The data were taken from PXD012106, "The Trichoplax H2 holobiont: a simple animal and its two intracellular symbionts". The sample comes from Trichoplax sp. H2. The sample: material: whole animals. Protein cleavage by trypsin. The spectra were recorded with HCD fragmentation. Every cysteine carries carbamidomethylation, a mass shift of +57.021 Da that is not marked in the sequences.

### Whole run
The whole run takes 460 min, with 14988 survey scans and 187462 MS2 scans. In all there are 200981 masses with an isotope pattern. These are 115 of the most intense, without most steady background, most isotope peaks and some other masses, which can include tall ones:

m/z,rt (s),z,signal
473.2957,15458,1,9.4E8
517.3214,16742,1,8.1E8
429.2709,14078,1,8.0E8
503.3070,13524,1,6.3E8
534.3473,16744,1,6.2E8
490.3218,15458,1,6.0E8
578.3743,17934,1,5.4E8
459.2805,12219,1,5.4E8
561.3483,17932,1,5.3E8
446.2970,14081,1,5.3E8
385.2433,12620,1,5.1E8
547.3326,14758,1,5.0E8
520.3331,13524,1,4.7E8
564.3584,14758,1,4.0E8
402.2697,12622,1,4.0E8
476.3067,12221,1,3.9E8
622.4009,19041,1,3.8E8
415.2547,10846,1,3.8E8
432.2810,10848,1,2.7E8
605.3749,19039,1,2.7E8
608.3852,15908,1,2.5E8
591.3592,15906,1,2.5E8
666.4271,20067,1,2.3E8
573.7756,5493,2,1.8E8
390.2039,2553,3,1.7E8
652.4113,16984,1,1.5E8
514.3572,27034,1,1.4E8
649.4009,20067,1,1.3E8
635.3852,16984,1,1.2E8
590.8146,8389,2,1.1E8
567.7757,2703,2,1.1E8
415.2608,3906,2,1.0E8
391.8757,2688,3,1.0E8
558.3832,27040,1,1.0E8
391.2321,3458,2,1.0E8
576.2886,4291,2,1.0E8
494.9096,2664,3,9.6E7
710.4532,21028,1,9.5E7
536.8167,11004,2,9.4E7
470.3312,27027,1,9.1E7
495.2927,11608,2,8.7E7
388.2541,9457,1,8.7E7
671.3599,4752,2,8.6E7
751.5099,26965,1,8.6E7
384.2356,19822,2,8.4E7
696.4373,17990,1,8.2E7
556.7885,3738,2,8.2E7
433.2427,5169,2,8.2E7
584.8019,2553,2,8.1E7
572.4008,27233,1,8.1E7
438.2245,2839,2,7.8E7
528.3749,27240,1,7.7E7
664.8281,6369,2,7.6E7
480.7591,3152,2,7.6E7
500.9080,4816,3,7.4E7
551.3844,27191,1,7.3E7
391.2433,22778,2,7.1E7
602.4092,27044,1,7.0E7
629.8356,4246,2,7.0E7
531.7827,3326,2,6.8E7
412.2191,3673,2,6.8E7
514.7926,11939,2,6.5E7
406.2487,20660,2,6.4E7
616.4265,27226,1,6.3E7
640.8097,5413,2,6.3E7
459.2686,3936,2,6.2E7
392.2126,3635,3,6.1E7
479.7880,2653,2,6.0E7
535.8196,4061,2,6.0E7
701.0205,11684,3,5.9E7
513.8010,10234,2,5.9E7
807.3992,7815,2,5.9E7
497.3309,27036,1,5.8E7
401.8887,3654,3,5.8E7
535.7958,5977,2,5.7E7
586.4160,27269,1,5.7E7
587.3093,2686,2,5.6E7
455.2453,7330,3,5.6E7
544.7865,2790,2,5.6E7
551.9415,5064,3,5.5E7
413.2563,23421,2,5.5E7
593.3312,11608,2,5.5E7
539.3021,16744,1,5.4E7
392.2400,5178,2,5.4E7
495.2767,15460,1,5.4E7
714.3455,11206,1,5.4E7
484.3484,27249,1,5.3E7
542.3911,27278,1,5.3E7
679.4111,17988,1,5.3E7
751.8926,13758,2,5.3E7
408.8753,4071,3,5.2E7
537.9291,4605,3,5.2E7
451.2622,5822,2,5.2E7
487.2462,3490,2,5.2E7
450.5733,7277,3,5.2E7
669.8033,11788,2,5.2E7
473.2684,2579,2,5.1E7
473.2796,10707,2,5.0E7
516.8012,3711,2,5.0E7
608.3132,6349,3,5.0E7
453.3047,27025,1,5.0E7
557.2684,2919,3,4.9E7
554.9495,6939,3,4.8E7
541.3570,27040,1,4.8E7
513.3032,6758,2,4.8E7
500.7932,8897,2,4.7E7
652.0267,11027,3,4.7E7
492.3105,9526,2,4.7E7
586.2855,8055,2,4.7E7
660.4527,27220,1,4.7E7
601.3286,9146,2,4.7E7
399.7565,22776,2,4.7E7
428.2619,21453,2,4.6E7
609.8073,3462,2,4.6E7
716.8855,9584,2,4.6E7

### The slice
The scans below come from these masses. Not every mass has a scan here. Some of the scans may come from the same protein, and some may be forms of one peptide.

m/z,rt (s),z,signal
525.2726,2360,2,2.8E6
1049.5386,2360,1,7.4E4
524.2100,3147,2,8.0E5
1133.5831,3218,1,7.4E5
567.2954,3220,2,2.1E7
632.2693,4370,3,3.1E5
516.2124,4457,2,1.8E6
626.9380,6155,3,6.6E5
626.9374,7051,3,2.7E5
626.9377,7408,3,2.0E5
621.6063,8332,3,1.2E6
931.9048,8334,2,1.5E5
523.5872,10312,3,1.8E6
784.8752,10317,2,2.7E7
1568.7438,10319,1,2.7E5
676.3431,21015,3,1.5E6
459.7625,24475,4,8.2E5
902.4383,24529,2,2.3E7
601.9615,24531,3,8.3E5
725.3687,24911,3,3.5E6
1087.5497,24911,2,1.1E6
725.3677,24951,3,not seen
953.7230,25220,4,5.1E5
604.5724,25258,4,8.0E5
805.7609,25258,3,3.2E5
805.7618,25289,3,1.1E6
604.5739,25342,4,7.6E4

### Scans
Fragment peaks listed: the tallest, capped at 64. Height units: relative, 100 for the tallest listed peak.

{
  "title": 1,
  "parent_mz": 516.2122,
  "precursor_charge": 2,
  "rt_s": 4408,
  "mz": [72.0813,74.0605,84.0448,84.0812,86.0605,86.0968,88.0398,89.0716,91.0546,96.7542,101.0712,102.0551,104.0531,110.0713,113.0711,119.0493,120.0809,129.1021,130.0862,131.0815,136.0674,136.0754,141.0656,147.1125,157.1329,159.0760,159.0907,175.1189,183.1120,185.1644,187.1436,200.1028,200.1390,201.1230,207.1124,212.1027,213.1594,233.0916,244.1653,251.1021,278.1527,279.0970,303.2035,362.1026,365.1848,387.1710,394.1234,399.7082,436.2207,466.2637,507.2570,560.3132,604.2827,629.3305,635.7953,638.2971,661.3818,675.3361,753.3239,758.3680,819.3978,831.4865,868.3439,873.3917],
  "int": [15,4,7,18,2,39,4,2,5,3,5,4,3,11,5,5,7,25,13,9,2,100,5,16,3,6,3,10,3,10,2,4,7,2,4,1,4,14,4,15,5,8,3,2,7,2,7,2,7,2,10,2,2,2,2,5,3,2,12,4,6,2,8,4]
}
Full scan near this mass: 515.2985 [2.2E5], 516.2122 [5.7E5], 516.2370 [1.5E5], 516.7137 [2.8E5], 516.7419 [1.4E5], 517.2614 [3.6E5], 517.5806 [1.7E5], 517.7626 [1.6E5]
Assigned peaks:
147.1125  y1 +K
278.1527  y2 +M
365.1848  y3 +S
436.2207  y4 +A
507.2570  y5 +A
638.2971  y6 +M
753.3239  y7 +D
868.3439  y8 +D
279.0970  b2 +YD
394.1234  b3 +D
129.1021  y1-H2O
130.0862  y1-NH3
251.1021  a2
131.0815  int AS-CO
141.0656  int AS-H2O
159.0760  int AS
362.1026  int DDM
84.0812  immonium K-NH3
88.0398  immonium D
104.0531  immonium M
136.0754  immonium Y
Peptide: YDDMAASMK
ID confidence: near certain
From: 14-3-3 domain-containing protein (TRIADDRAFT_63361, B3S468, Trichoplax adhaerens)

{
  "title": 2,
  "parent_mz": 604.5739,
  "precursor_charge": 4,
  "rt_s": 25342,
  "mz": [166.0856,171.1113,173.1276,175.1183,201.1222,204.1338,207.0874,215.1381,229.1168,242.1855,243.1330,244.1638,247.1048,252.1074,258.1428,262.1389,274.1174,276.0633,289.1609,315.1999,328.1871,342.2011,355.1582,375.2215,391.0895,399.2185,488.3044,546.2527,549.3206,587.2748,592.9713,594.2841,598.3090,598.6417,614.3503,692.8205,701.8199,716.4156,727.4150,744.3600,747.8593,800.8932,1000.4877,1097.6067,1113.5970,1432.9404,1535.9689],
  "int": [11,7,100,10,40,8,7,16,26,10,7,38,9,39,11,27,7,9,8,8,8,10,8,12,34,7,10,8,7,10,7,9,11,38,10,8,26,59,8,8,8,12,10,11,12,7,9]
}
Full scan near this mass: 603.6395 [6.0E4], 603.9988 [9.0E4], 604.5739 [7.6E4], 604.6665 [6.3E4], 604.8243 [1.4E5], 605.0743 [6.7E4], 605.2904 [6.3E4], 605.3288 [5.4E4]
Assigned peaks:
262.1389  y2 +DK
375.2215  y3 +L
488.3044  y4 +L
716.4156  y6 +LD
242.1855  b2 +LK
1097.6067  b9
800.8932  b13++
594.2841  y10-H2O++
328.1871  int DVL
342.2011  int LDL
391.0895  int CDD
Peptide: LKIEKELQDICDDVLDLLDK
ID confidence: very likely
From: 14-3-3 domain-containing protein (TRIADDRAFT_63361, B3S468, Trichoplax adhaerens)

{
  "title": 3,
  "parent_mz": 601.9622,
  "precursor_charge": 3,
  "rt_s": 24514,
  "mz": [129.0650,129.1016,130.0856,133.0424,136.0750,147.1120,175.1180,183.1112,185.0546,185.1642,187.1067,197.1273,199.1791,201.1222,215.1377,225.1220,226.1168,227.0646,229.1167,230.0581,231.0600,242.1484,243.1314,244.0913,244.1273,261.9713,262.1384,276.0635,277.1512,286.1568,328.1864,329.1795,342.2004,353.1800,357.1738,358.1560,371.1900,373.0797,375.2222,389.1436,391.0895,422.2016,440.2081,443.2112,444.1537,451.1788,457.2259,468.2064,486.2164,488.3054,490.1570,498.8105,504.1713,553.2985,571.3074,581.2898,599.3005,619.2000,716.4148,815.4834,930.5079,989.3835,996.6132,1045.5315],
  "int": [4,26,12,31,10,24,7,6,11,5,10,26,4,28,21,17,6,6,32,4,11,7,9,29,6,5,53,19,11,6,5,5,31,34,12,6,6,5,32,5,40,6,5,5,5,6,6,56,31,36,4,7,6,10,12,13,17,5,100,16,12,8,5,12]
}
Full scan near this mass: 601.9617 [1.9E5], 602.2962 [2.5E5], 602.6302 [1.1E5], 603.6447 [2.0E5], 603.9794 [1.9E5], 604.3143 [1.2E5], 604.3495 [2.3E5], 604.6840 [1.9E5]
Against scan 2, the neutral mass is about 611.40 Da lighter. Recurring here: scan 2's y2, y3, y4 and y6. Shifted by that mass: that scan's b9 to 486.2164 (b4 here).
Assigned peaks:
147.1120  y1 +K
262.1384  y2 +D
375.2222  y3 +L
488.3054  y4 +L
716.4148  y6 +LD
815.4834  y7 +V
930.5079  y8 +D
1045.5315  y9 +D
243.1314  b2 +EL
371.1900  b3 +Q
486.2164  b4 +D
599.3005  b5 +I
989.3835  b8 +CDD
129.1016  y1-H2O
130.0856  y1-NH3
244.1273  y2-H2O
225.1220  b2-H2O
353.1800  b3-H2O
468.2064  b4-H2O
581.2898  b5-H2O
215.1377  a2
571.3074  a5
201.1222  int DI-CO
229.1167  int DI
231.0600  int DD
242.1484  int LQ
244.0913  int QD
276.0635  int CD
328.1864  int DVL
342.2004  int LDL
357.1738  int LQD
389.1436  int DIC
391.0895  int CDD
443.2112  int DDVL
457.2259  int DLLD
490.1570  int CDDV
504.1713  int DICD
133.0424  immonium C(cam)
Peptide: ELQDICDDVLDLLDK
ID confidence: near certain
From: 14-3-3 domain-containing protein (TRIADDRAFT_63361, B3S468, Trichoplax adhaerens)

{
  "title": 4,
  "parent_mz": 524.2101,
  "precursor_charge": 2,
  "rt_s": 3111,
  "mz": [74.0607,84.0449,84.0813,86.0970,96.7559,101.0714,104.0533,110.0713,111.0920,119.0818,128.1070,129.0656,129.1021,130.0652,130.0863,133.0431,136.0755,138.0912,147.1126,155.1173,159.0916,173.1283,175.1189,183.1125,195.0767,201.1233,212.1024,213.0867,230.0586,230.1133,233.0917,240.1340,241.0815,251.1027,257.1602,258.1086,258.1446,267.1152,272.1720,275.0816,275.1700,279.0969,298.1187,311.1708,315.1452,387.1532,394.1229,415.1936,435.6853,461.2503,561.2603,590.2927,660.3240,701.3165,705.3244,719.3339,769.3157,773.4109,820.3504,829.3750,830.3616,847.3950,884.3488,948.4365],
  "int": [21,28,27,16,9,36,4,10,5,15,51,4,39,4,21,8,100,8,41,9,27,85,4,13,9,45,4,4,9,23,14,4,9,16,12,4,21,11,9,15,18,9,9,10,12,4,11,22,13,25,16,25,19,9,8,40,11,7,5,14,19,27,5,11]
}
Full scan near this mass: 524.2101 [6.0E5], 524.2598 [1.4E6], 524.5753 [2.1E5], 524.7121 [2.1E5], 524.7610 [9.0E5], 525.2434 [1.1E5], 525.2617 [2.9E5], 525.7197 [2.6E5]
Against scan 1, the neutral mass is about 16.00 Da heavier. Shared peaks include scan 1's b2, b3 and y1. Moved by the same mass: scan 1's y7 to 769.3157, y8 to 884.3488.
Assigned peaks:
147.1126  y1 +K
769.3157  y7
884.3488  y8 +D
279.0969  b2 +YD
394.1229  b3 +D
129.1021  y1-H2O
130.0863  y1-NH3
705.3244  y7-CH4SO
820.3504  y8-CH4SO
251.1027  a2
84.0813  immonium K-NH3
104.0533  immonium M
136.0755  immonium Y
Peptide: YDDM[+15.9949]AASMK
ID confidence: likely
Competing matches: YDDMAASM[+15.9949]K, long shot
Positional isomers that this scan does not fully resolve.
From: 14-3-3 domain-containing protein (TRIADDRAFT_63361, B3S468, Trichoplax adhaerens)
Probably mixed in: VTQEEWQK, charge 2, m/z 524.26; its peaks: b2 201.1233, y2 275.1700, y3 461.2503, y4 590.2927, y5 719.3339, y6 847.3950, y7 948.4365

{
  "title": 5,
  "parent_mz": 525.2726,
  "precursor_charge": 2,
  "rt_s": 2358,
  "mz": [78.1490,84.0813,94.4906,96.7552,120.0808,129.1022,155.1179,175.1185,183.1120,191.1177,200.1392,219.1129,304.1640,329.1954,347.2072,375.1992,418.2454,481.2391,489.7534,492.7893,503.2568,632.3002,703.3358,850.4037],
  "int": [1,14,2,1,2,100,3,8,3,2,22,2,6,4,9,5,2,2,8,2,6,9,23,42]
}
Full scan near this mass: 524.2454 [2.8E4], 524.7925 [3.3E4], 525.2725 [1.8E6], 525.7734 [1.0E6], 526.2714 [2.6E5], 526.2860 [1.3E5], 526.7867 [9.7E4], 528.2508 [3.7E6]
Assigned peaks:
175.1185  y1 +R
304.1640  y2 +E
375.1992  y3 +A
503.2568  y4 +Q
632.3002  y5 +E
703.3358  y6 +A
850.4037  y7 +F
489.7534  y8++ +K
200.1392  b2 +AK
347.2072  b3 +F
418.2454  b4 +A
481.2391  y8-NH3++
183.1120  b2-NH3
329.1954  b3-H2O
191.1177  int FA-CO
219.1129  int FA
84.0813  immonium K-NH3
120.0808  immonium F
Peptide: AKFAEQAER
ID confidence: near certain
From: 14-3-3 domain-containing protein (TRIADDRAFT_63361, B3S468, Trichoplax adhaerens)

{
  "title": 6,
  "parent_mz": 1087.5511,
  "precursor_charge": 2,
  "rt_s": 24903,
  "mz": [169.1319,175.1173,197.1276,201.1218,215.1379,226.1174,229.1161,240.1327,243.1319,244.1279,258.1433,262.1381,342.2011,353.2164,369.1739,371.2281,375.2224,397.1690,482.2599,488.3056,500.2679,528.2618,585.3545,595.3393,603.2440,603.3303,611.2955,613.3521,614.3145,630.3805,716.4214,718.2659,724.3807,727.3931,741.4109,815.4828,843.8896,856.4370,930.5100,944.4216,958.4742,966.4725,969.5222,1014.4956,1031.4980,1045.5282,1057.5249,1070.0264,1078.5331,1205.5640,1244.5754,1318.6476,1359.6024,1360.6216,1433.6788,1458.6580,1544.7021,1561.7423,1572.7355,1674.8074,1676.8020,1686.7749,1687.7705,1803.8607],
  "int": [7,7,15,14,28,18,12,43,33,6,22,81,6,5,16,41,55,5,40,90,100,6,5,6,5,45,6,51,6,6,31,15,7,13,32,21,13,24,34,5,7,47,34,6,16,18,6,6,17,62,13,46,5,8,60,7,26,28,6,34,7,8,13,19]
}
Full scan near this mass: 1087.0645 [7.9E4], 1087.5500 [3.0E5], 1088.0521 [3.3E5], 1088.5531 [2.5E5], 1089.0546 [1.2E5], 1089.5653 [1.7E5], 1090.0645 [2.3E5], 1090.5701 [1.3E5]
Relative to scan 2, this peptide measures about 241.18 Da lighter. Shared peaks include scan 2's y2, y3, y4 and y6. Shifted by that mass: scan 2's b9 to 856.4370 (b7 here).
Assigned peaks:
262.1381  y2 +DK
375.2224  y3 +L
488.3056  y4 +L
603.3303  y5 +D
716.4214  y6 +L
815.4828  y7 +V
930.5100  y8 +D
1045.5282  y9 +D
1205.5640  y10 +C
1318.6476  y11 +I
1433.6788  y12 +D
1561.7423  y13 +Q
1674.8074  y14 +L
1803.8607  y15 +E
966.4725  y16++ +K
243.1319  b2 +IE
371.2281  b3 +K
500.2679  b4 +E
613.3521  b5 +L
741.4109  b6 +Q
856.4370  b7 +D
969.5222  b8 +I
1244.5754  b10 +CD
1359.6024  b11 +D
1458.6580  b12 +V
1686.7749  b14 +LD
843.8896  b14++
1014.4956  b17++ +LLD
244.1279  y2-H2O
1544.7021  y13-NH3
353.2164  b3-H2O
482.2599  b4-H2O
595.3393  b5-H2O
724.3807  b6-NH3
215.1379  a2
585.3545  a5
1078.5331  parent-H2O++
201.1218  int DI-CO
229.1161  int DI
240.1327  int EK-H2O
258.1433  int EK
342.2011  int LDL
1687.7705  b14 M+1
Peptide: IEKELQDICDDVLDLLDK
ID confidence: near certain
From: 14-3-3 domain-containing protein (TRIADDRAFT_63361, B3S468, Trichoplax adhaerens)

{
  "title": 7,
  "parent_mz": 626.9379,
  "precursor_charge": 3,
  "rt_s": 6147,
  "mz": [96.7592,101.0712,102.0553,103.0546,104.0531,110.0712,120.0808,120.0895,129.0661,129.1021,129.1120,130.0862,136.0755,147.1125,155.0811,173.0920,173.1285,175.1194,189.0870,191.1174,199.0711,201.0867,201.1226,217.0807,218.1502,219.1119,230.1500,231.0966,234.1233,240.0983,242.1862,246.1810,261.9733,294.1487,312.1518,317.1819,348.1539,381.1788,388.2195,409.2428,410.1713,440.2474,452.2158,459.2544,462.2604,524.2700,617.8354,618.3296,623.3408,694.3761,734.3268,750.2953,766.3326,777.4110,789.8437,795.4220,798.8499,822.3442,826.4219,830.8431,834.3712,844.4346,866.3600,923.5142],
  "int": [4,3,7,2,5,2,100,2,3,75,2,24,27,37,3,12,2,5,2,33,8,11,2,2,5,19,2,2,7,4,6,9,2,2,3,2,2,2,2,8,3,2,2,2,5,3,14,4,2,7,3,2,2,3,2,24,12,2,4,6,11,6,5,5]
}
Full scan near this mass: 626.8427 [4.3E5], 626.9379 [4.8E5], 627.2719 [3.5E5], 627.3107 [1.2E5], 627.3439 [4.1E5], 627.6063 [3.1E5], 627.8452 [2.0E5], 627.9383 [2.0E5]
Assigned peaks:
147.1125  y1 +K
294.1487  y2 +M[+15.9949]
381.1788  y3 +S
452.2158  y4 +A
766.3326  y13++
830.8431  y14++ +E
866.3600  y15++ +A
219.1119  b2 +FA
348.1539  b3 +E
129.1021  y1-H2O
130.0862  y1-NH3
230.1500  y2-CH4SO
317.1819  y3-CH4SO
388.2195  y4-CH4SO
459.2544  y5-CH4SO
734.3268  y13-CH4SO++
798.8499  y14-CH4SO++
822.3442  y14-NH3++
834.3712  y15-CH4SO++
191.1174  a2
173.0920  int AE-CO
201.0867  int AE
101.0712  immonium Q
102.0553  immonium E
104.0531  immonium M
120.0808  immonium F
129.1120  immonium R
136.0755  immonium Y
Peptide: FAEQAERYDDMAASM[+15.9949]K
ID confidence: very likely
From: 14-3-3 domain-containing protein (TRIADDRAFT_63361, B3S468, Trichoplax adhaerens)
Probably mixed in: ESLKTAVDYVK, charge 2, m/z 626.84; its peaks: b2 217.0807, y2 246.1810, y3 409.2428, y4 524.2700, y5 623.3408, y6 694.3761, y7 795.4220, b8 844.4346, y8 923.5142

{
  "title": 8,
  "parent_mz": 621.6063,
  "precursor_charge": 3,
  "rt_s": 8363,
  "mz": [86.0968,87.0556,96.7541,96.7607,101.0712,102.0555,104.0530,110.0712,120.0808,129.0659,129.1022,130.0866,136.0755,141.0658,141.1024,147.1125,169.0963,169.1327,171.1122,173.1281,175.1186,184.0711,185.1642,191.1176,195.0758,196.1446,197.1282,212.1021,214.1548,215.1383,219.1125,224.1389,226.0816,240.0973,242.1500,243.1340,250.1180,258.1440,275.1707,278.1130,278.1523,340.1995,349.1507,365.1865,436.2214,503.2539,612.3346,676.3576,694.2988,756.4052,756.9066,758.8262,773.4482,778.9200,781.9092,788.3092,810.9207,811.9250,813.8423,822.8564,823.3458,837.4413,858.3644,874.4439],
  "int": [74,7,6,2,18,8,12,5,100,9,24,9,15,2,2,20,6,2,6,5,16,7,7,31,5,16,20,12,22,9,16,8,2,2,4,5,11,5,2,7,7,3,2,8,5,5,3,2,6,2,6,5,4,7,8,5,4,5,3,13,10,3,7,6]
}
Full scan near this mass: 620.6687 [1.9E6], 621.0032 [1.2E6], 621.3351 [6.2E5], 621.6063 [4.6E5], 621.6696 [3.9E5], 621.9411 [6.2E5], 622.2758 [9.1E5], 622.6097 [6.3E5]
Compared with scan 7, this peptide measures about 15.99 Da lighter. Shared peaks include scan 7's b2 and y1. Moved by the same mass, divided by the ion's charge: that scan's y2 to 278.1523, y3 to 365.1865, y4 to 436.2214, y14++ to 822.8564, y15++ to 858.3644.
Assigned peaks:
147.1125  y1 +K
278.1523  y2 +M
365.1865  y3 +S
436.2214  y4 +A
694.2988  y12++
822.8564  y14++ +EQ
858.3644  y15++ +A
219.1125  b2 +FA
129.1022  y1-H2O
130.0866  y1-NH3
813.8423  y14-H2O++
191.1176  a2
101.0712  immonium Q
102.0555  immonium E
104.0530  immonium M
120.0808  immonium F
136.0755  immonium Y
Peptide: FAEQAERYDDMAASMK
ID confidence: very likely
From: 14-3-3 domain-containing protein (TRIADDRAFT_63361, B3S468, Trichoplax adhaerens)

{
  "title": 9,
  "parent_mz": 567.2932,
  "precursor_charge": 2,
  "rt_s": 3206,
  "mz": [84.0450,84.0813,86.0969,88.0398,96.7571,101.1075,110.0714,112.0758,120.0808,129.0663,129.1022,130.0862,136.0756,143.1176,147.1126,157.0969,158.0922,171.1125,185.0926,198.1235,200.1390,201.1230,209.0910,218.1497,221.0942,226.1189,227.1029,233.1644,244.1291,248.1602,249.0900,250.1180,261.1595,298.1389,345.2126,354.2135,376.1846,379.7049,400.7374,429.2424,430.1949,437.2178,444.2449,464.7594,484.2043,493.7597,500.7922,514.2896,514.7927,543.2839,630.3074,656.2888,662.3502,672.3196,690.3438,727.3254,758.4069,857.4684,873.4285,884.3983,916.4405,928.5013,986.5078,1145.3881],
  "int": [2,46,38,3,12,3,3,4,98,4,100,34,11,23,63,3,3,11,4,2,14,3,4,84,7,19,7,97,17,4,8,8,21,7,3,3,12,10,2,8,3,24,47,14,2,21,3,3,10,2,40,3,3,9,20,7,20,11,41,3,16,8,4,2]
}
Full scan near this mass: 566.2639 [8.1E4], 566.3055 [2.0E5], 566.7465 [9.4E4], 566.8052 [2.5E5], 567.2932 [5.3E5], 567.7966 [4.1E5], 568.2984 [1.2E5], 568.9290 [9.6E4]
Assigned peaks:
147.1126  y1 +K
218.1497  y2 +A
444.2449  y4 +PE
630.3074  y6 +GE
758.4069  y7 +K
379.7049  y7++
873.4285  y8 +D
437.2178  y8++
986.5078  y9 +L
493.7597  y9++
261.1595  b2 +FL
376.1846  b3 +D
690.3438  b6 +KGE
916.4405  b8 +PE
129.1022  y1-H2O
130.0862  y1-NH3
200.1390  y2-H2O
201.1230  y2-NH3
233.1644  a2
662.3502  a6
209.0910  int EP-H2O
227.1029  int EP
244.1291  int DK
298.1389  int PEA
430.1949  int DKGE
84.0450  immonium E-H2O
84.0813  immonium K-NH3
86.0969  immonium L/I
88.0398  immonium D
101.1075  immonium K
120.0808  immonium F
Peptide: FLDKGEPEAK
ID confidence: near certain
From: 14-3-3 domain-containing protein (TRIADDRAFT_63361, B3S468, Trichoplax adhaerens)

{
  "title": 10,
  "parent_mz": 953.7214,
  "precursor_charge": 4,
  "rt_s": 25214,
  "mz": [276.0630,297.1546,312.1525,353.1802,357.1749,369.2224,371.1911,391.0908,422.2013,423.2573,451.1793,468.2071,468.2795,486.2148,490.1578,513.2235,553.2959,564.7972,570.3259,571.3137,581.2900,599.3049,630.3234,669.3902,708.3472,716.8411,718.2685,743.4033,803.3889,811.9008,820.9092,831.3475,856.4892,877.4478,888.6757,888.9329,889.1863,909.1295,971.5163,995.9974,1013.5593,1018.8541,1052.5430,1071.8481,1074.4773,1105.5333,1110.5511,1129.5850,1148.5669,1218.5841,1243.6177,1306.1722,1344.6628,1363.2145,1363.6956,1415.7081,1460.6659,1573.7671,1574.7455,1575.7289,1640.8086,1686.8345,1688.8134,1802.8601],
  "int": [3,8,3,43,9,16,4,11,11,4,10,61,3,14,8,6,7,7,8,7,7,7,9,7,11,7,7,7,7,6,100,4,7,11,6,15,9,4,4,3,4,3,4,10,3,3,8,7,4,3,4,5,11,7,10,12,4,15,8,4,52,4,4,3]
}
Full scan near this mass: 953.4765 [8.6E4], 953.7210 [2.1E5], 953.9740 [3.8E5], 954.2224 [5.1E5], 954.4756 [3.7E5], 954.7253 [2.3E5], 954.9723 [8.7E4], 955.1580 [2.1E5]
Compared with scan 3, this peptide measures about 2007.99 Da heavier. Recurring here: that scan's b3, b4 and b5.
Assigned peaks:
423.2573  y3 +YLK
570.3259  y4 +F
669.3902  y5 +V
1013.5593  y8 +ESK
564.7972  y9++ +D
1243.6177  y10 +D
1344.6628  y11 +T
1415.7081  y12 +A
708.3472  y12++
1640.8086  y14 +PQ
820.9092  y14++
877.4478  y15++ +I
1306.1722  y22++
1071.8481  y27+++
371.1911  b3 +ELQ
486.2148  b4 +D
599.3049  b5 +I
553.2959  y4-NH3
811.9008  y14-H2O++
353.1802  b3-H2O
468.2071  b4-H2O
581.2900  b5-H2O
276.0630  int CD
297.1546  int PQA
357.1749  int LQD
391.0908  int CDD
490.1578  int CDDV
Peptide: ELQDICDDVLDLLDKCLIPQATDDESKVFYLK
ID confidence: very likely
From: 14-3-3 domain-containing protein (TRIADDRAFT_63361, B3S468, Trichoplax adhaerens)

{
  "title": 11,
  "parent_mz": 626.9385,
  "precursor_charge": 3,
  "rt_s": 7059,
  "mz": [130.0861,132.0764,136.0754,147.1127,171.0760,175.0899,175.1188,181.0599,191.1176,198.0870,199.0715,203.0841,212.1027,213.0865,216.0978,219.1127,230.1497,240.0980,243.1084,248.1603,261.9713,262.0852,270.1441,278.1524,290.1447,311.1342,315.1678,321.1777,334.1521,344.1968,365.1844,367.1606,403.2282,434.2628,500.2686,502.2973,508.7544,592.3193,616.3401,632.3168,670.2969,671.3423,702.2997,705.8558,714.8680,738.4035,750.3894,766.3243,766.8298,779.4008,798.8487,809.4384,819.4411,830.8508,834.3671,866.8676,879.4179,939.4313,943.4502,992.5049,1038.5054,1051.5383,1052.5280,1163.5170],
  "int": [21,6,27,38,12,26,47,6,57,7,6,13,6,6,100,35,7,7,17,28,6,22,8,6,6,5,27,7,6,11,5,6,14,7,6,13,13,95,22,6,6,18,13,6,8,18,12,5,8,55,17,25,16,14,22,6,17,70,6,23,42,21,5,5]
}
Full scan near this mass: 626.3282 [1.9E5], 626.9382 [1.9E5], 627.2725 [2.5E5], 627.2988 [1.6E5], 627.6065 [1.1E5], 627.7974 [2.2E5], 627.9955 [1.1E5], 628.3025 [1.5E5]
Same precursor as scan 7, but 15 min later. A modification may sit on another residue here, which would move the fragments between the two sites. Shared peaks include scan 7's b2, y1, y13++ and y14++.
Assigned peaks:
147.1127  y1 +K
278.1524  y2 +M
365.1844  y3 +S
702.2997  y12++
766.3243  y13++ +Q
830.8508  y14++ +E
219.1127  b2 +FA
130.0861  y1-NH3
670.2969  y12-CH4SO++
798.8487  y14-CH4SO++
191.1176  a2
136.0754  immonium Y
766.8298  y13++ M+1
Peptide: FAEQAERYDDM[+15.9949]AASMK
ID confidence: very likely
From: 14-3-3 domain-containing protein (TRIADDRAFT_63361, B3S468, Trichoplax adhaerens)
Probably mixed in: TNVCYNVIDR, charge 2, m/z 627.30; its peaks: y1 175.1188, b2 216.0978, y2 290.1447, b3 315.1678, y3 403.2282, y4 502.2973, y5 616.3401, y6 779.4008, y7 939.4313, y8 1038.5054

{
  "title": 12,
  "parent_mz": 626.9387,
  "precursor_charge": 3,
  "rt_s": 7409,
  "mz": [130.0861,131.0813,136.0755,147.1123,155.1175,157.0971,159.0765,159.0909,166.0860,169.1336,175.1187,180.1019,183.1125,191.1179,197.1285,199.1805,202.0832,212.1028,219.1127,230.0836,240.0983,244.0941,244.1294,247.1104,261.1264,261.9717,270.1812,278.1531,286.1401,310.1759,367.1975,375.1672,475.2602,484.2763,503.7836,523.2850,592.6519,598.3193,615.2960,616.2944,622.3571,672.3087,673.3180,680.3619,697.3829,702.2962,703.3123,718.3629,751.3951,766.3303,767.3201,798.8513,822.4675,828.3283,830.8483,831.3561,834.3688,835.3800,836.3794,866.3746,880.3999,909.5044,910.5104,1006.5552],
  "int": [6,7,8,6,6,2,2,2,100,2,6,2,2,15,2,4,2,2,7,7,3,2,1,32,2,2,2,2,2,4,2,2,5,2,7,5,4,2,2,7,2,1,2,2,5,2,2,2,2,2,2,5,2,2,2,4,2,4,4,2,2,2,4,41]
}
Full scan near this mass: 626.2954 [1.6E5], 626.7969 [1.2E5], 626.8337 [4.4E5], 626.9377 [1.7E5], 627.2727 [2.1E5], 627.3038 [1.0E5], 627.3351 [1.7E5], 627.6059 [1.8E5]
The same precursor as scan 11, but 6 min later. Recurring here: that scan's b2, y1, y2, y12++, y13++ and y14++.
Assigned peaks:
147.1123  y1 +K
278.1531  y2 +M
702.2962  y12++
766.3303  y13++ +Q
830.8483  y14++ +E
866.3746  y15++ +A
219.1127  b2 +FA
130.0861  y1-NH3
261.1264  y2-NH3
798.8513  y14-CH4SO++
834.3688  y15-CH4SO++
191.1179  a2
136.0755  immonium Y
831.3561  y14++ M+1
Peptide: FAEQAERYDDM[+15.9949]AASMK
ID confidence: very likely
From: 14-3-3 domain-containing protein (TRIADDRAFT_63361, B3S468, Trichoplax adhaerens)
Probably mixed in: VM[+15.9949]PSTVVNVYK, charge 2, m/z 626.83; its peaks: b2 247.1104, y2 310.1759, y4 523.2850, y5 622.3571, y7 822.4675, y8 909.5044, y9 1006.5552

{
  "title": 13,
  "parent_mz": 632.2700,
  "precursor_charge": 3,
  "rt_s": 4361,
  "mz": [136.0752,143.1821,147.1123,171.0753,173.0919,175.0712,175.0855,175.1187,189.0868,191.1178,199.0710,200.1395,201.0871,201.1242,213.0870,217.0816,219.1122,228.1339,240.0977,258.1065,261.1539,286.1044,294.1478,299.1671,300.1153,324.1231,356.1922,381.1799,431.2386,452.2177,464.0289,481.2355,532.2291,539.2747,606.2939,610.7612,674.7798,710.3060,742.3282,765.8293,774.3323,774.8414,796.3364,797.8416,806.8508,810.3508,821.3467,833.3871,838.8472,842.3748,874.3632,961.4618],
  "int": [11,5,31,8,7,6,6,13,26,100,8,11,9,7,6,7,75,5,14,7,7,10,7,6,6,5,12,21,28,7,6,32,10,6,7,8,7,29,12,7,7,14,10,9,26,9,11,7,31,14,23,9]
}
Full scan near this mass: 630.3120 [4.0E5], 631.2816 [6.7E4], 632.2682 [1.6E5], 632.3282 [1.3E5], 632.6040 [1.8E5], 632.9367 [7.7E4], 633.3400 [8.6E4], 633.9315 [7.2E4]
Relative to scan 12, the neutral mass is about 15.99 Da heavier. Recurring here: scan 12's b2 and y1. Shifted by that mass, divided by the ion's charge: that scan's y2 to 294.1478, y12++ to 710.3060, y13++ to 774.3323, y14++ to 838.8472, y15++ to 874.3632.
Assigned peaks:
147.1123  y1 +K
294.1478  y2 +M[+15.9949]
381.1799  y3 +S
452.2177  y4 +A
674.7798  y11++
710.3060  y12++ +A
774.3323  y13++ +Q
838.8472  y14++ +E
874.3632  y15++ +A
219.1122  b2 +FA
606.2939  y6-CH4SO
742.3282  y13-CH4SO++
806.8508  y14-CH4SO++
191.1178  a2
173.0919  int AE-CO
201.0871  int AE
240.0977  int EQ-H2O
258.1065  int EQ
136.0752  immonium Y
Peptide: FAEQAERYDDM[+15.9949]AASM[+15.9949]K
ID confidence: near certain
From: 14-3-3 domain-containing protein (TRIADDRAFT_63361, B3S468, Trichoplax adhaerens)

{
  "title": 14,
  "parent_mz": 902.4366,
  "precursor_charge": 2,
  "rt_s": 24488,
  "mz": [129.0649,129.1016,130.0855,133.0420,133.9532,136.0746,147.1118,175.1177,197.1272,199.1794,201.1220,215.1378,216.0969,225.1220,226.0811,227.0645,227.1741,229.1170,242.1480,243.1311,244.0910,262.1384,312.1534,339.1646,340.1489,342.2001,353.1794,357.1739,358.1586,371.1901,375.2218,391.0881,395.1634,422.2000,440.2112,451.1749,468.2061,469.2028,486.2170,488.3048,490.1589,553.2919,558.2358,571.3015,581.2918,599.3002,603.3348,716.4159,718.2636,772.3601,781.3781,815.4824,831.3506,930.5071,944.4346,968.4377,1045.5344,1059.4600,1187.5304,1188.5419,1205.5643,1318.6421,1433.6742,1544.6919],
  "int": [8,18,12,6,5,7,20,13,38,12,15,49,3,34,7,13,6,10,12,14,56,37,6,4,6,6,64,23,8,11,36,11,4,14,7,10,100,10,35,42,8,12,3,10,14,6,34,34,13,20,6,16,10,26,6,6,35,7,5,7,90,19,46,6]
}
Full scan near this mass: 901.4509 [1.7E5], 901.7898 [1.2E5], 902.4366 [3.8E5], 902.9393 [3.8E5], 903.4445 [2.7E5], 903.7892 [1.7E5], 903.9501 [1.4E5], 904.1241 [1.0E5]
Same neutral mass as scan 3, at another charge and at about the same time. The peaks in common include scan 3's y1, y2, y3, y4, y6, y7, y8 and y9.
Assigned peaks:
147.1118  y1 +K
262.1384  y2 +D
375.2218  y3 +L
488.3048  y4 +L
603.3348  y5 +D
716.4159  y6 +L
815.4824  y7 +V
930.5071  y8 +D
1045.5344  y9 +D
1205.5643  y10 +C
1318.6421  y11 +I
1433.6742  y12 +D
243.1311  b2 +EL
371.1901  b3 +Q
486.2170  b4 +D
599.3002  b5 +I
129.1016  y1-H2O
130.0855  y1-NH3
1188.5419  y10-NH3
1544.6919  y13-NH3
772.3601  y13-H2O++
225.1220  b2-H2O
353.1794  b3-H2O
468.2061  b4-H2O
581.2918  b5-H2O
215.1378  a2
571.3015  a5
199.1794  int LL-CO
201.1220  int DI-CO
216.0969  int QD-CO
227.1741  int LL
229.1170  int DI
242.1480  int LQ
244.0910  int QD
342.2001  int LDL
357.1739  int LQD
391.0881  int CDD
490.1589  int CDDV
133.0420  immonium C(cam)
Peptide: ELQDICDDVLDLLDK
ID confidence: near certain
From: 14-3-3 domain-containing protein (TRIADDRAFT_63361, B3S468, Trichoplax adhaerens)

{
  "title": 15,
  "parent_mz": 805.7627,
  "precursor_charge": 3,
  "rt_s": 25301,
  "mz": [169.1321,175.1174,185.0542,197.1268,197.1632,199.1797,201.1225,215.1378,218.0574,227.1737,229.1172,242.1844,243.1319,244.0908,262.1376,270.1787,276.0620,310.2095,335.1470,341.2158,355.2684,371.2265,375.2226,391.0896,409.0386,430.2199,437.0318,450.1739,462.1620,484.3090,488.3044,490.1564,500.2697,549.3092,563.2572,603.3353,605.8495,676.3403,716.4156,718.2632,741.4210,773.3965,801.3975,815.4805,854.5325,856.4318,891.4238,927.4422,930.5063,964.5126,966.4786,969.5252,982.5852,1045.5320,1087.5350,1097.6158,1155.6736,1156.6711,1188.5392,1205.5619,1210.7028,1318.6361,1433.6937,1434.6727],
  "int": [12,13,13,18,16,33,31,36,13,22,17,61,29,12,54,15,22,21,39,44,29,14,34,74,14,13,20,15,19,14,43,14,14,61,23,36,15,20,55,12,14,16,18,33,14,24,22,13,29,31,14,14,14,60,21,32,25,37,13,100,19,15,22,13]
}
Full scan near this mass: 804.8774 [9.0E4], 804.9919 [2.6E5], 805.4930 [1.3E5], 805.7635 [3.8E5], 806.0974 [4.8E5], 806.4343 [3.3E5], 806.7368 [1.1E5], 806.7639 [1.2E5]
The same neutral mass as scan 2, in a different charge state. The peaks in common include that scan's b2, b9, y2, y3, y4 and y6.
Assigned peaks:
262.1376  y2 +DK
375.2226  y3 +L
488.3044  y4 +L
603.3353  y5 +D
716.4156  y6 +L
815.4805  y7 +V
930.5063  y8 +D
1045.5320  y9 +D
1205.5619  y10 +C
1318.6361  y11 +I
966.4786  y16++
1087.5350  y18++ +IE
242.1844  b2 +LK
355.2684  b3 +I
484.3090  b4 +E
371.2265  b6++ +KE
854.5325  b7 +L
982.5852  b8 +Q
1097.6158  b9 +D
549.3092  b9++
1210.7028  b10 +I
605.8495  b10++
1188.5392  y10-NH3
169.1321  b3-H2O++
199.1797  int LL-CO
201.1225  int DI-CO
215.1378  int IE-CO
227.1737  int LL
229.1172  int DI
243.1319  int IE
244.0908  int QD
276.0620  int CD
391.0896  int CDD
490.1564  int CDDV
500.2697  int IEKE
Peptide: LKIEKELQDICDDVLDLLDK
ID confidence: near certain
From: 14-3-3 domain-containing protein (TRIADDRAFT_63361, B3S468, Trichoplax adhaerens)

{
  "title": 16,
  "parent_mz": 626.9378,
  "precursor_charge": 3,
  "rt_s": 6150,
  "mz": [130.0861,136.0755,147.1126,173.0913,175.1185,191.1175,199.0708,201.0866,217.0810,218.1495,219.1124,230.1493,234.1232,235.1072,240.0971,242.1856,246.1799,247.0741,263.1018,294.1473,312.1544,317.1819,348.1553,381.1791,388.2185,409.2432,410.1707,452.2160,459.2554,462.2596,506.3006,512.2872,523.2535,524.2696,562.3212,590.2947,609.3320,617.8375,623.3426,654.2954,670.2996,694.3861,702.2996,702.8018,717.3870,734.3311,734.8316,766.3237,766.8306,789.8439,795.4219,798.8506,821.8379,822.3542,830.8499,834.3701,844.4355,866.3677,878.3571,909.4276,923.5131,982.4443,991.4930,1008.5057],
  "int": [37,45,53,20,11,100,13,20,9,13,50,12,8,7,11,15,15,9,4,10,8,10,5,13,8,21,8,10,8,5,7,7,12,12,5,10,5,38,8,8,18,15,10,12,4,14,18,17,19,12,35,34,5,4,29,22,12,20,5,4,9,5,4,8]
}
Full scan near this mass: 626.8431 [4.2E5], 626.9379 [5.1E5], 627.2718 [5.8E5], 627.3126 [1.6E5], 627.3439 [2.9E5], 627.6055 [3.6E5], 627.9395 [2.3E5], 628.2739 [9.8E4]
Same precursor as scan 7 and at about the same time. Recurring here: scan 7's b3, y1, y2, y3, y4, y13++, y14++ and y15++.
Assigned peaks:
147.1126  y1 +K
294.1473  y2 +M[+15.9949]
381.1791  y3 +S
452.2160  y4 +A
523.2535  y5 +A
654.2954  y6 +M
702.2996  y12++
766.3237  y13++ +Q
830.8499  y14++ +E
866.3677  y15++ +A
219.1124  b2 +FA
348.1553  b3 +E
130.0861  y1-NH3
230.1493  y2-CH4SO
317.1819  y3-CH4SO
388.2185  y4-CH4SO
459.2554  y5-CH4SO
590.2947  y6-CH4SO
670.2996  y12-CH4SO++
734.3311  y13-CH4SO++
798.8506  y14-CH4SO++
821.8379  y14-H2O++
834.3701  y15-CH4SO++
191.1175  a2
173.0913  int AE-CO
201.0866  int AE
247.0741  int DM
136.0755  immonium Y
702.8018  y12++ M+1
734.8316  y13-CH4SO++ M+1
766.8306  y13++ M+1
Peptide: FAEQAERYDDMAASM[+15.9949]K
ID confidence: near certain
From: 14-3-3 domain-containing protein (TRIADDRAFT_63361, B3S468, Trichoplax adhaerens)
Probably mixed in: ESLKTAVDYVK, charge 2, m/z 626.84; its peaks: b2 217.0810, y2 246.1799, y3 409.2432, y4 524.2696, y5 623.3426, y7 795.4219, b8 844.4355, y8 923.5131

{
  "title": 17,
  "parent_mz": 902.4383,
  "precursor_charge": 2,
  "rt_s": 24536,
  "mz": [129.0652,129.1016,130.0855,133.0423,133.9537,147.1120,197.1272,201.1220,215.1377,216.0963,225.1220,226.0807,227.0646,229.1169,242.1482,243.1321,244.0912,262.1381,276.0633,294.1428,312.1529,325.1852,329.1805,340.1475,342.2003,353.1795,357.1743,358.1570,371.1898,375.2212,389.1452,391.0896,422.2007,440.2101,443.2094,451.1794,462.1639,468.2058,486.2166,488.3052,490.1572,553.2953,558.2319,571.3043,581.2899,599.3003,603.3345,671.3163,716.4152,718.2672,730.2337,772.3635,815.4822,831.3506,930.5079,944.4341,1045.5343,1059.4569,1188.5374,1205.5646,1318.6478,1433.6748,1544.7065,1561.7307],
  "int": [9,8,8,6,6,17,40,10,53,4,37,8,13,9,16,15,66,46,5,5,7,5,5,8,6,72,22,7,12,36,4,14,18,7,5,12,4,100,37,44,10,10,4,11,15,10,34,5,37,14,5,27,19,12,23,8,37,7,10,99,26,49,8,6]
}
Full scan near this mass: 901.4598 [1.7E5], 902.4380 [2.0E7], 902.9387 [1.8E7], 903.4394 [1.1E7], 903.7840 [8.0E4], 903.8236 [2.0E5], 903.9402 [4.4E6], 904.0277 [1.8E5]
Same neutral mass as scan 3, at another charge and at about the same time. Shared peaks include that scan's y1, y2, y3, y4, y6, y7, y8 and y9.
Assigned peaks:
147.1120  y1 +K
262.1381  y2 +D
375.2212  y3 +L
488.3052  y4 +L
603.3345  y5 +D
716.4152  y6 +L
815.4822  y7 +V
930.5079  y8 +D
1045.5343  y9 +D
1205.5646  y10 +C
1318.6478  y11 +I
1433.6748  y12 +D
1561.7307  y13 +Q
243.1321  b2 +EL
371.1898  b3 +Q
486.2166  b4 +D
599.3003  b5 +I
129.1016  y1-H2O
130.0855  y1-NH3
1188.5374  y10-NH3
1544.7065  y13-NH3
772.3635  y13-H2O++
225.1220  b2-H2O
353.1795  b3-H2O
468.2058  b4-H2O
581.2899  b5-H2O
215.1377  a2
571.3043  a5
201.1220  int DI-CO
216.0963  int QD-CO
229.1169  int DI
242.1482  int LQ
244.0912  int QD
276.0633  int CD
342.2003  int LDL
357.1743  int LQD
389.1452  int DIC
391.0896  int CDD
443.2094  int DDVL
490.1572  int CDDV
133.0423  immonium C(cam)
Peptide: ELQDICDDVLDLLDK
ID confidence: near certain
From: 14-3-3 domain-containing protein (TRIADDRAFT_63361, B3S468, Trichoplax adhaerens)

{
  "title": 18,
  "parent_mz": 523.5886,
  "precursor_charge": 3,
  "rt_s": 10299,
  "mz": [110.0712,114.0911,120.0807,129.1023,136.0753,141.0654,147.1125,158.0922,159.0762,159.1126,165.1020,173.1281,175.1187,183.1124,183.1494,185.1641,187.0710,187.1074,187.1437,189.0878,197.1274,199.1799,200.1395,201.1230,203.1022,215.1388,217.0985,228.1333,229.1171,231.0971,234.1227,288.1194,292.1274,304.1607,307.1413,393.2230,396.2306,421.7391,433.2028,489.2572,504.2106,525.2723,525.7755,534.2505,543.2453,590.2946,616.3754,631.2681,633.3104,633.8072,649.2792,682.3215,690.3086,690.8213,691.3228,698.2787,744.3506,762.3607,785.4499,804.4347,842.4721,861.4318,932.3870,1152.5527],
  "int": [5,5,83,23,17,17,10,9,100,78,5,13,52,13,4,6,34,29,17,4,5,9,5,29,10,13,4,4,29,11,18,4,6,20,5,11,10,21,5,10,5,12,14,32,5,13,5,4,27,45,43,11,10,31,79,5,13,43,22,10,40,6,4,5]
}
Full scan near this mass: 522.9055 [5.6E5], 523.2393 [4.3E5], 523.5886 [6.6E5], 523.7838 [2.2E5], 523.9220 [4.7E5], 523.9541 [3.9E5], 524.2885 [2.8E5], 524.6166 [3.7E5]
Assigned peaks:
175.1187  y1 +R
304.1607  y2 +E
433.2028  y3 +E
534.2505  y4 +T
649.2792  y5 +D
762.3607  y6 +L
861.4318  y7 +V
1152.5527  y10 +SGF
187.1074  b2 +SV
158.0922  y1-NH3
631.2681  y5-H2O
744.3506  y6-H2O
543.2453  b6-H2O
690.3086  b7-H2O
159.1126  a2
292.1274  int SGF
120.0807  immonium F
Peptide: SVTESGFVLDTEER
ID confidence: near certain
From: 14-3-3 domain-containing protein (TRIADDRAFT_63361, B3S468, Trichoplax adhaerens)

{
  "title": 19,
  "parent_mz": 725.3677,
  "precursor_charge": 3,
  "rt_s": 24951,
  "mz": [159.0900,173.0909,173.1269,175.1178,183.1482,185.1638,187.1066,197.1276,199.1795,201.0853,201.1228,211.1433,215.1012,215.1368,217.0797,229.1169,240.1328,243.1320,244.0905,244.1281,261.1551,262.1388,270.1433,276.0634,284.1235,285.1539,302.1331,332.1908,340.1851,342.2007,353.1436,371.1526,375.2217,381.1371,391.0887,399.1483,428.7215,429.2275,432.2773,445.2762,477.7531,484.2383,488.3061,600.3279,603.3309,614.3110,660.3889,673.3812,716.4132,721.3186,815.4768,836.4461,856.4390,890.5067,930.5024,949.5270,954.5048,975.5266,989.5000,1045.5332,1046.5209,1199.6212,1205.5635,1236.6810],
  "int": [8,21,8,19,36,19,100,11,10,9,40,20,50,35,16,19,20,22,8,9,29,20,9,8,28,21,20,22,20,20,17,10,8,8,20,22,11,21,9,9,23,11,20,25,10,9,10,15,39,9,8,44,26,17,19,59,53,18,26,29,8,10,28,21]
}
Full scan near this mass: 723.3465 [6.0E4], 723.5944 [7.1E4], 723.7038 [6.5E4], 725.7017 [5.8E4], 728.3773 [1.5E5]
Same neutral mass as scan 6, at another charge. The peaks in common include scan 6's y3, y4, y5, y6, y7, y8, y9 and y10.
Assigned peaks:
262.1388  y2 +DK
375.2217  y3 +L
488.3061  y4 +L
603.3309  y5 +D
716.4132  y6 +L
815.4768  y7 +V
930.5024  y8 +D
1045.5332  y9 +D
1205.5635  y10 +C
243.1320  b2 +IE
856.4390  b7
428.7215  b7++
244.1281  y2-H2O
721.3186  b12-NH3++
215.1368  a2
342.2007  int LDL
391.0887  int CDD
Peptide: IEKELQDICDDVLDLLDK
ID confidence: near certain
From: 14-3-3 domain-containing protein (TRIADDRAFT_63361, B3S468, Trichoplax adhaerens)

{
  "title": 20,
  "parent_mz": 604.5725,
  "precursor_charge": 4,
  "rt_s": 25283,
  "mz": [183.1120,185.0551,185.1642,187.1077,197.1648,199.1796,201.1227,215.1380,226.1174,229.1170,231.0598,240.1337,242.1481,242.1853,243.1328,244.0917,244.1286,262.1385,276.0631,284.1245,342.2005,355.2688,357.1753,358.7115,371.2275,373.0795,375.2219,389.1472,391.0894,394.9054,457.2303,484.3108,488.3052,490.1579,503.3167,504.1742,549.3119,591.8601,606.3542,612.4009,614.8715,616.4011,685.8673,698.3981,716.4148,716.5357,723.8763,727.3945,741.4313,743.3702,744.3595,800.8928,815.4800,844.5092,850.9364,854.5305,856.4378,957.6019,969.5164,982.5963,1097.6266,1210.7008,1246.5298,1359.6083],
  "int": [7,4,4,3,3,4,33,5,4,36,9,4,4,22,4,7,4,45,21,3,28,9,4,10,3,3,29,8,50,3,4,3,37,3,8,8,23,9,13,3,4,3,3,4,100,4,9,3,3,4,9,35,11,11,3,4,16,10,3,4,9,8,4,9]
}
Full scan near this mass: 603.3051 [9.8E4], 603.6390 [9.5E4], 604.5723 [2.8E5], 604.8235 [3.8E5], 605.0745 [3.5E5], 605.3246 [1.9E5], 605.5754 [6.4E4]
The same neutral mass as scan 15, in a different charge state and at about the same time. Shared peaks include that scan's b8, b9++, b10, y2, y3, y4, y6 and y7.
Assigned peaks:
262.1385  y2 +DK
375.2219  y3 +L
488.3052  y4 +L
716.4148  y6 +LD
358.7115  y6++
815.4800  y7 +V
242.1853  b2 +LK
355.2688  b3 +I
484.3108  b4 +E
612.4009  b5 +K
371.2275  b6++ +E
854.5305  b7 +L
982.5963  b8 +Q
549.3119  b9++ +D
1210.7008  b10 +I
685.8673  b11++ +C
800.8928  b13++ +DD
244.1286  y2-H2O
698.3981  y6-H2O
201.1227  int DI-CO
215.1380  int IE-CO
229.1170  int DI
231.0598  int DD
242.1481  int LQ
243.1328  int IE
244.0917  int QD
276.0631  int CD
342.2005  int LDL
357.1753  int LQD
389.1472  int DIC
391.0894  int CDD
457.2303  int DLLD
490.1579  int CDDV
504.1742  int DICD
Peptide: LKIEKELQDICDDVLDLLDK
ID confidence: near certain
From: 14-3-3 domain-containing protein (TRIADDRAFT_63361, B3S468, Trichoplax adhaerens)

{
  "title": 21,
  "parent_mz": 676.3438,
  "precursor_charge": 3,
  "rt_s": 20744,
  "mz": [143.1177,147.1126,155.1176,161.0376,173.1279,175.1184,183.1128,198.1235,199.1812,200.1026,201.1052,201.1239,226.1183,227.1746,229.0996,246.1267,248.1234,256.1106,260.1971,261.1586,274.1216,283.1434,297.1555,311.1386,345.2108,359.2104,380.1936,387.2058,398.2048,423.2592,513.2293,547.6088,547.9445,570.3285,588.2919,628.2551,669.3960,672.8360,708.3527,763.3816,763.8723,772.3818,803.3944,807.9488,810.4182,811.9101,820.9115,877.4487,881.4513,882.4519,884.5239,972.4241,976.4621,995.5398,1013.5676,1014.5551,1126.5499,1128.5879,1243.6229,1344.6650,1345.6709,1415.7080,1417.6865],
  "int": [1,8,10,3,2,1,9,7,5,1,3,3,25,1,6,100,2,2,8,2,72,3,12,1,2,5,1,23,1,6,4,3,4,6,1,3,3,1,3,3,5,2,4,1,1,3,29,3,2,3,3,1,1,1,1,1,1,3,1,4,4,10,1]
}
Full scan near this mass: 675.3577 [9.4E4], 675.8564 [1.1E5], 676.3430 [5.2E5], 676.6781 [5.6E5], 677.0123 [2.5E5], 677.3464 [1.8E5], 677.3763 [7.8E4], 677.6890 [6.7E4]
Against scan 10, this peptide measures about 1784.85 Da lighter. Shared peaks include scan 10's y5, y8, y10, y11, y12, y12++, y14++ and y15++.
Assigned peaks:
147.1126  y1 +K
260.1971  y2 +L
423.2592  y3 +Y
570.3285  y4 +F
669.3960  y5 +V
884.5239  y7 +SK
1013.5676  y8 +E
1128.5879  y9 +D
1243.6229  y10 +D
1344.6650  y11 +T
672.8360  y11++
1415.7080  y12 +A
708.3527  y12++
772.3818  y13++ +Q
820.9115  y14++ +P
547.6088  y14+++
877.4487  y15++ +I
274.1216  b2 +CL
387.2058  b3 +I
763.3816  y13-H2O++
763.8723  y13-NH3++
811.9101  y14-H2O++
256.1106  b2-H2O
246.1267  a2
359.2104  a3
198.1235  int PQ-CO
199.1812  int LI-CO
200.1026  int QA
226.1183  int PQ
227.1746  int LI
283.1434  int FY-CO
297.1555  int PQA
311.1386  int FY
398.2048  int PQAT
513.2293  int PQATD
628.2551  int PQATDD
547.9445  y14+++ M+1
1345.6709  y11 M+1
Peptide: CLIPQATDDESKVFYLK
ID confidence: near certain
From: 14-3-3 domain-containing protein (TRIADDRAFT_63361, B3S468, Trichoplax adhaerens)

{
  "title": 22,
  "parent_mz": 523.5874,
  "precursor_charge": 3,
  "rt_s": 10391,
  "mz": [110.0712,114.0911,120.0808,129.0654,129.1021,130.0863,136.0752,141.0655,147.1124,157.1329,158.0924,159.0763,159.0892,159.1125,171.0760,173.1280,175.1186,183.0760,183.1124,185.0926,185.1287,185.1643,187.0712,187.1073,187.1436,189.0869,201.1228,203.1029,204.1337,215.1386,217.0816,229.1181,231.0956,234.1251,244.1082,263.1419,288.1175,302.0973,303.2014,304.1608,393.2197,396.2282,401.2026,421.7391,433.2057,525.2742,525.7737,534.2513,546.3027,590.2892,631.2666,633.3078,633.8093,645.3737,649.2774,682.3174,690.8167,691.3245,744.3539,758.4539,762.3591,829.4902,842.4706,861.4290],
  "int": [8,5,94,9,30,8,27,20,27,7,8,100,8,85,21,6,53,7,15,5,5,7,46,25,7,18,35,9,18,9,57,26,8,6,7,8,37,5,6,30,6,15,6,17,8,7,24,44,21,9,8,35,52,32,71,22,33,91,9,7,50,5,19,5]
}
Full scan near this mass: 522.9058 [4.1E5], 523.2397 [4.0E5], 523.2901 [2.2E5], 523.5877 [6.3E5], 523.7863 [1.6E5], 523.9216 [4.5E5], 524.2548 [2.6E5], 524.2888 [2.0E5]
The same precursor as scan 18, but 2 min later. Recurring here: that scan's b2, y1, y2, y3, y4, y5, y6 and y7.
Assigned peaks:
175.1186  y1 +R
304.1608  y2 +E
433.2057  y3 +E
534.2513  y4 +T
649.2774  y5 +D
762.3591  y6 +L
861.4290  y7 +V
187.1073  b2 +SV
158.0924  y1-NH3
631.2666  y5-H2O
744.3539  y6-H2O
159.1125  a2
120.0808  immonium F
Peptide: SVTESGFVLDTEER
ID confidence: near certain
From: 14-3-3 domain-containing protein (TRIADDRAFT_63361, B3S468, Trichoplax adhaerens)
Probably mixed in: TDAIVGWVGK, charge 2, m/z 523.29; its peaks: y1 147.1124, y2 204.1337, b2 217.0816, b3 288.1175, y3 303.2014, b4 401.2026, y5 546.3027, y6 645.3737, y7 758.4539, y8 829.4902

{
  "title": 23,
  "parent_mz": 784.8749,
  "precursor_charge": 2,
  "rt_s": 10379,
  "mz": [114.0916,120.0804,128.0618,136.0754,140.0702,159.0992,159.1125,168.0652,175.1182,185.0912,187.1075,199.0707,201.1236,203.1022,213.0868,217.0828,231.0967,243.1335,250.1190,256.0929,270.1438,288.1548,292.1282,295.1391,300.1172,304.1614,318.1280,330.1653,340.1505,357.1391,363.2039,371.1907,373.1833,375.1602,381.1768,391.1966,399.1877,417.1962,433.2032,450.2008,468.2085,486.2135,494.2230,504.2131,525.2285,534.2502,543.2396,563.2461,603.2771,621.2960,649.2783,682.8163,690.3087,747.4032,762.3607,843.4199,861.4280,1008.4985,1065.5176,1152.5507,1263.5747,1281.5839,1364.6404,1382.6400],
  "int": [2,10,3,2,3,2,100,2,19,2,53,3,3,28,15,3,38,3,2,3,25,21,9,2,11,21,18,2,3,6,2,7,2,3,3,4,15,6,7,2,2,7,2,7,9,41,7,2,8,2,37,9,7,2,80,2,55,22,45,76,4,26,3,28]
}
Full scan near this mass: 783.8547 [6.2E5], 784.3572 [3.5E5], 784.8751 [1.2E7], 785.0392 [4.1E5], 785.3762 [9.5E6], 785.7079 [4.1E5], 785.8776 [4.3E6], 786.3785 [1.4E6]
The same neutral mass as scan 22, in a different charge state and at about the same time. Shared peaks include that scan's b2, y1, y2, y3, y4, y5, y6 and y7.
Assigned peaks:
175.1182  y1 +R
304.1614  y2 +E
433.2032  y3 +E
534.2502  y4 +T
649.2783  y5 +D
762.3607  y6 +L
861.4280  y7 +V
1008.4985  y8 +F
1065.5176  y9 +G
1152.5507  y10 +S
1281.5839  y11 +E
1382.6400  y12 +T
187.1075  b2 +SV
288.1548  b3 +T
417.1962  b4 +E
843.4199  y7-H2O
1263.5747  y11-H2O
1364.6404  y12-H2O
682.8163  y12-H2O++
270.1438  b3-H2O
399.1877  b4-H2O
486.2135  b5-H2O
543.2396  b6-H2O
690.3087  b7-H2O
159.1125  a2
199.0707  int ES-H2O
201.1236  int VT
203.1022  int TE-CO
213.0868  int TE-H2O
217.0828  int ES
231.0967  int TE
292.1282  int SGF
300.1172  int TES-H2O
318.1280  int TES
330.1653  int VTE
391.1966  int SGFV
120.0804  immonium F
Peptide: SVTESGFVLDTEER
ID confidence: near certain
From: 14-3-3 domain-containing protein (TRIADDRAFT_63361, B3S468, Trichoplax adhaerens)

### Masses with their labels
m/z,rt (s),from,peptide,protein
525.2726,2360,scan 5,AKFAEQAER,14-3-3 domain-containing protein (B3S468)
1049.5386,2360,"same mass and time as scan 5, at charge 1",AKFAEQAER,14-3-3 domain-containing protein (B3S468)
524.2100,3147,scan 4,YDDM[+15.9949]AASMK (site uncertain),14-3-3 domain-containing protein (B3S468)
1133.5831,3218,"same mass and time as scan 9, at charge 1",FLDKGEPEAK,14-3-3 domain-containing protein (B3S468)
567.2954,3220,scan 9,FLDKGEPEAK,14-3-3 domain-containing protein (B3S468)
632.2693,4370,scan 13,FAEQAERYDDM[+15.9949]AASM[+15.9949]K,14-3-3 domain-containing protein (B3S468)
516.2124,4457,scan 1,YDDMAASMK,14-3-3 domain-containing protein (B3S468)
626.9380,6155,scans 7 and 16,FAEQAERYDDMAASM[+15.9949]K,14-3-3 domain-containing protein (B3S468)
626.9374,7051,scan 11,FAEQAERYDDM[+15.9949]AASMK,14-3-3 domain-containing protein (B3S468)
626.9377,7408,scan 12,FAEQAERYDDM[+15.9949]AASMK,14-3-3 domain-containing protein (B3S468)
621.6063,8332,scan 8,FAEQAERYDDMAASMK,14-3-3 domain-containing protein (B3S468)
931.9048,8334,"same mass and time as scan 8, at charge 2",FAEQAERYDDMAASMK,14-3-3 domain-containing protein (B3S468)
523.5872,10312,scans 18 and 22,SVTESGFVLDTEER,14-3-3 domain-containing protein (B3S468)
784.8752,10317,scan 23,SVTESGFVLDTEER,14-3-3 domain-containing protein (B3S468)
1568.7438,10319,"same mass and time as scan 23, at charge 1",SVTESGFVLDTEER,14-3-3 domain-containing protein (B3S468)
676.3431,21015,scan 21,CLIPQATDDESKVFYLK,14-3-3 domain-containing protein (B3S468)
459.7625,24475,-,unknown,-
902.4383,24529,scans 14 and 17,ELQDICDDVLDLLDK,14-3-3 domain-containing protein (B3S468)
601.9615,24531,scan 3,ELQDICDDVLDLLDK,14-3-3 domain-containing protein (B3S468)
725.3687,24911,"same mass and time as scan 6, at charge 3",IEKELQDICDDVLDLLDK,14-3-3 domain-containing protein (B3S468)
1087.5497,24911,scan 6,IEKELQDICDDVLDLLDK,14-3-3 domain-containing protein (B3S468)
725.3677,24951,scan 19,IEKELQDICDDVLDLLDK,14-3-3 domain-containing protein (B3S468)
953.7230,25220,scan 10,ELQDICDDVLDLLDKCLIPQATDDESKVFYLK,14-3-3 domain-containing protein (B3S468)
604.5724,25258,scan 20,LKIEKELQDICDDVLDLLDK,14-3-3 domain-containing protein (B3S468)
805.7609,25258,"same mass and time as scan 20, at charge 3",LKIEKELQDICDDVLDLLDK,14-3-3 domain-containing protein (B3S468)
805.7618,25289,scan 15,LKIEKELQDICDDVLDLLDK,14-3-3 domain-containing protein (B3S468)
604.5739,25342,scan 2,LKIEKELQDICDDVLDLLDK,14-3-3 domain-containing protein (B3S468)

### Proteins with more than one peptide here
- Scans 1, 2, 3, 4, 5, 6, 7, 8, 9, 10, 11, 12, 13, 14, 15, 16, 17, 18, 19, 20, 21, 22 and 23: 10 peptides of 14-3-3 domain-containing protein (TRIADDRAFT_63361, B3S468, Trichoplax adhaerens). These scans cover residues 11-42, 70-79 and 88-124 of its 246 residues.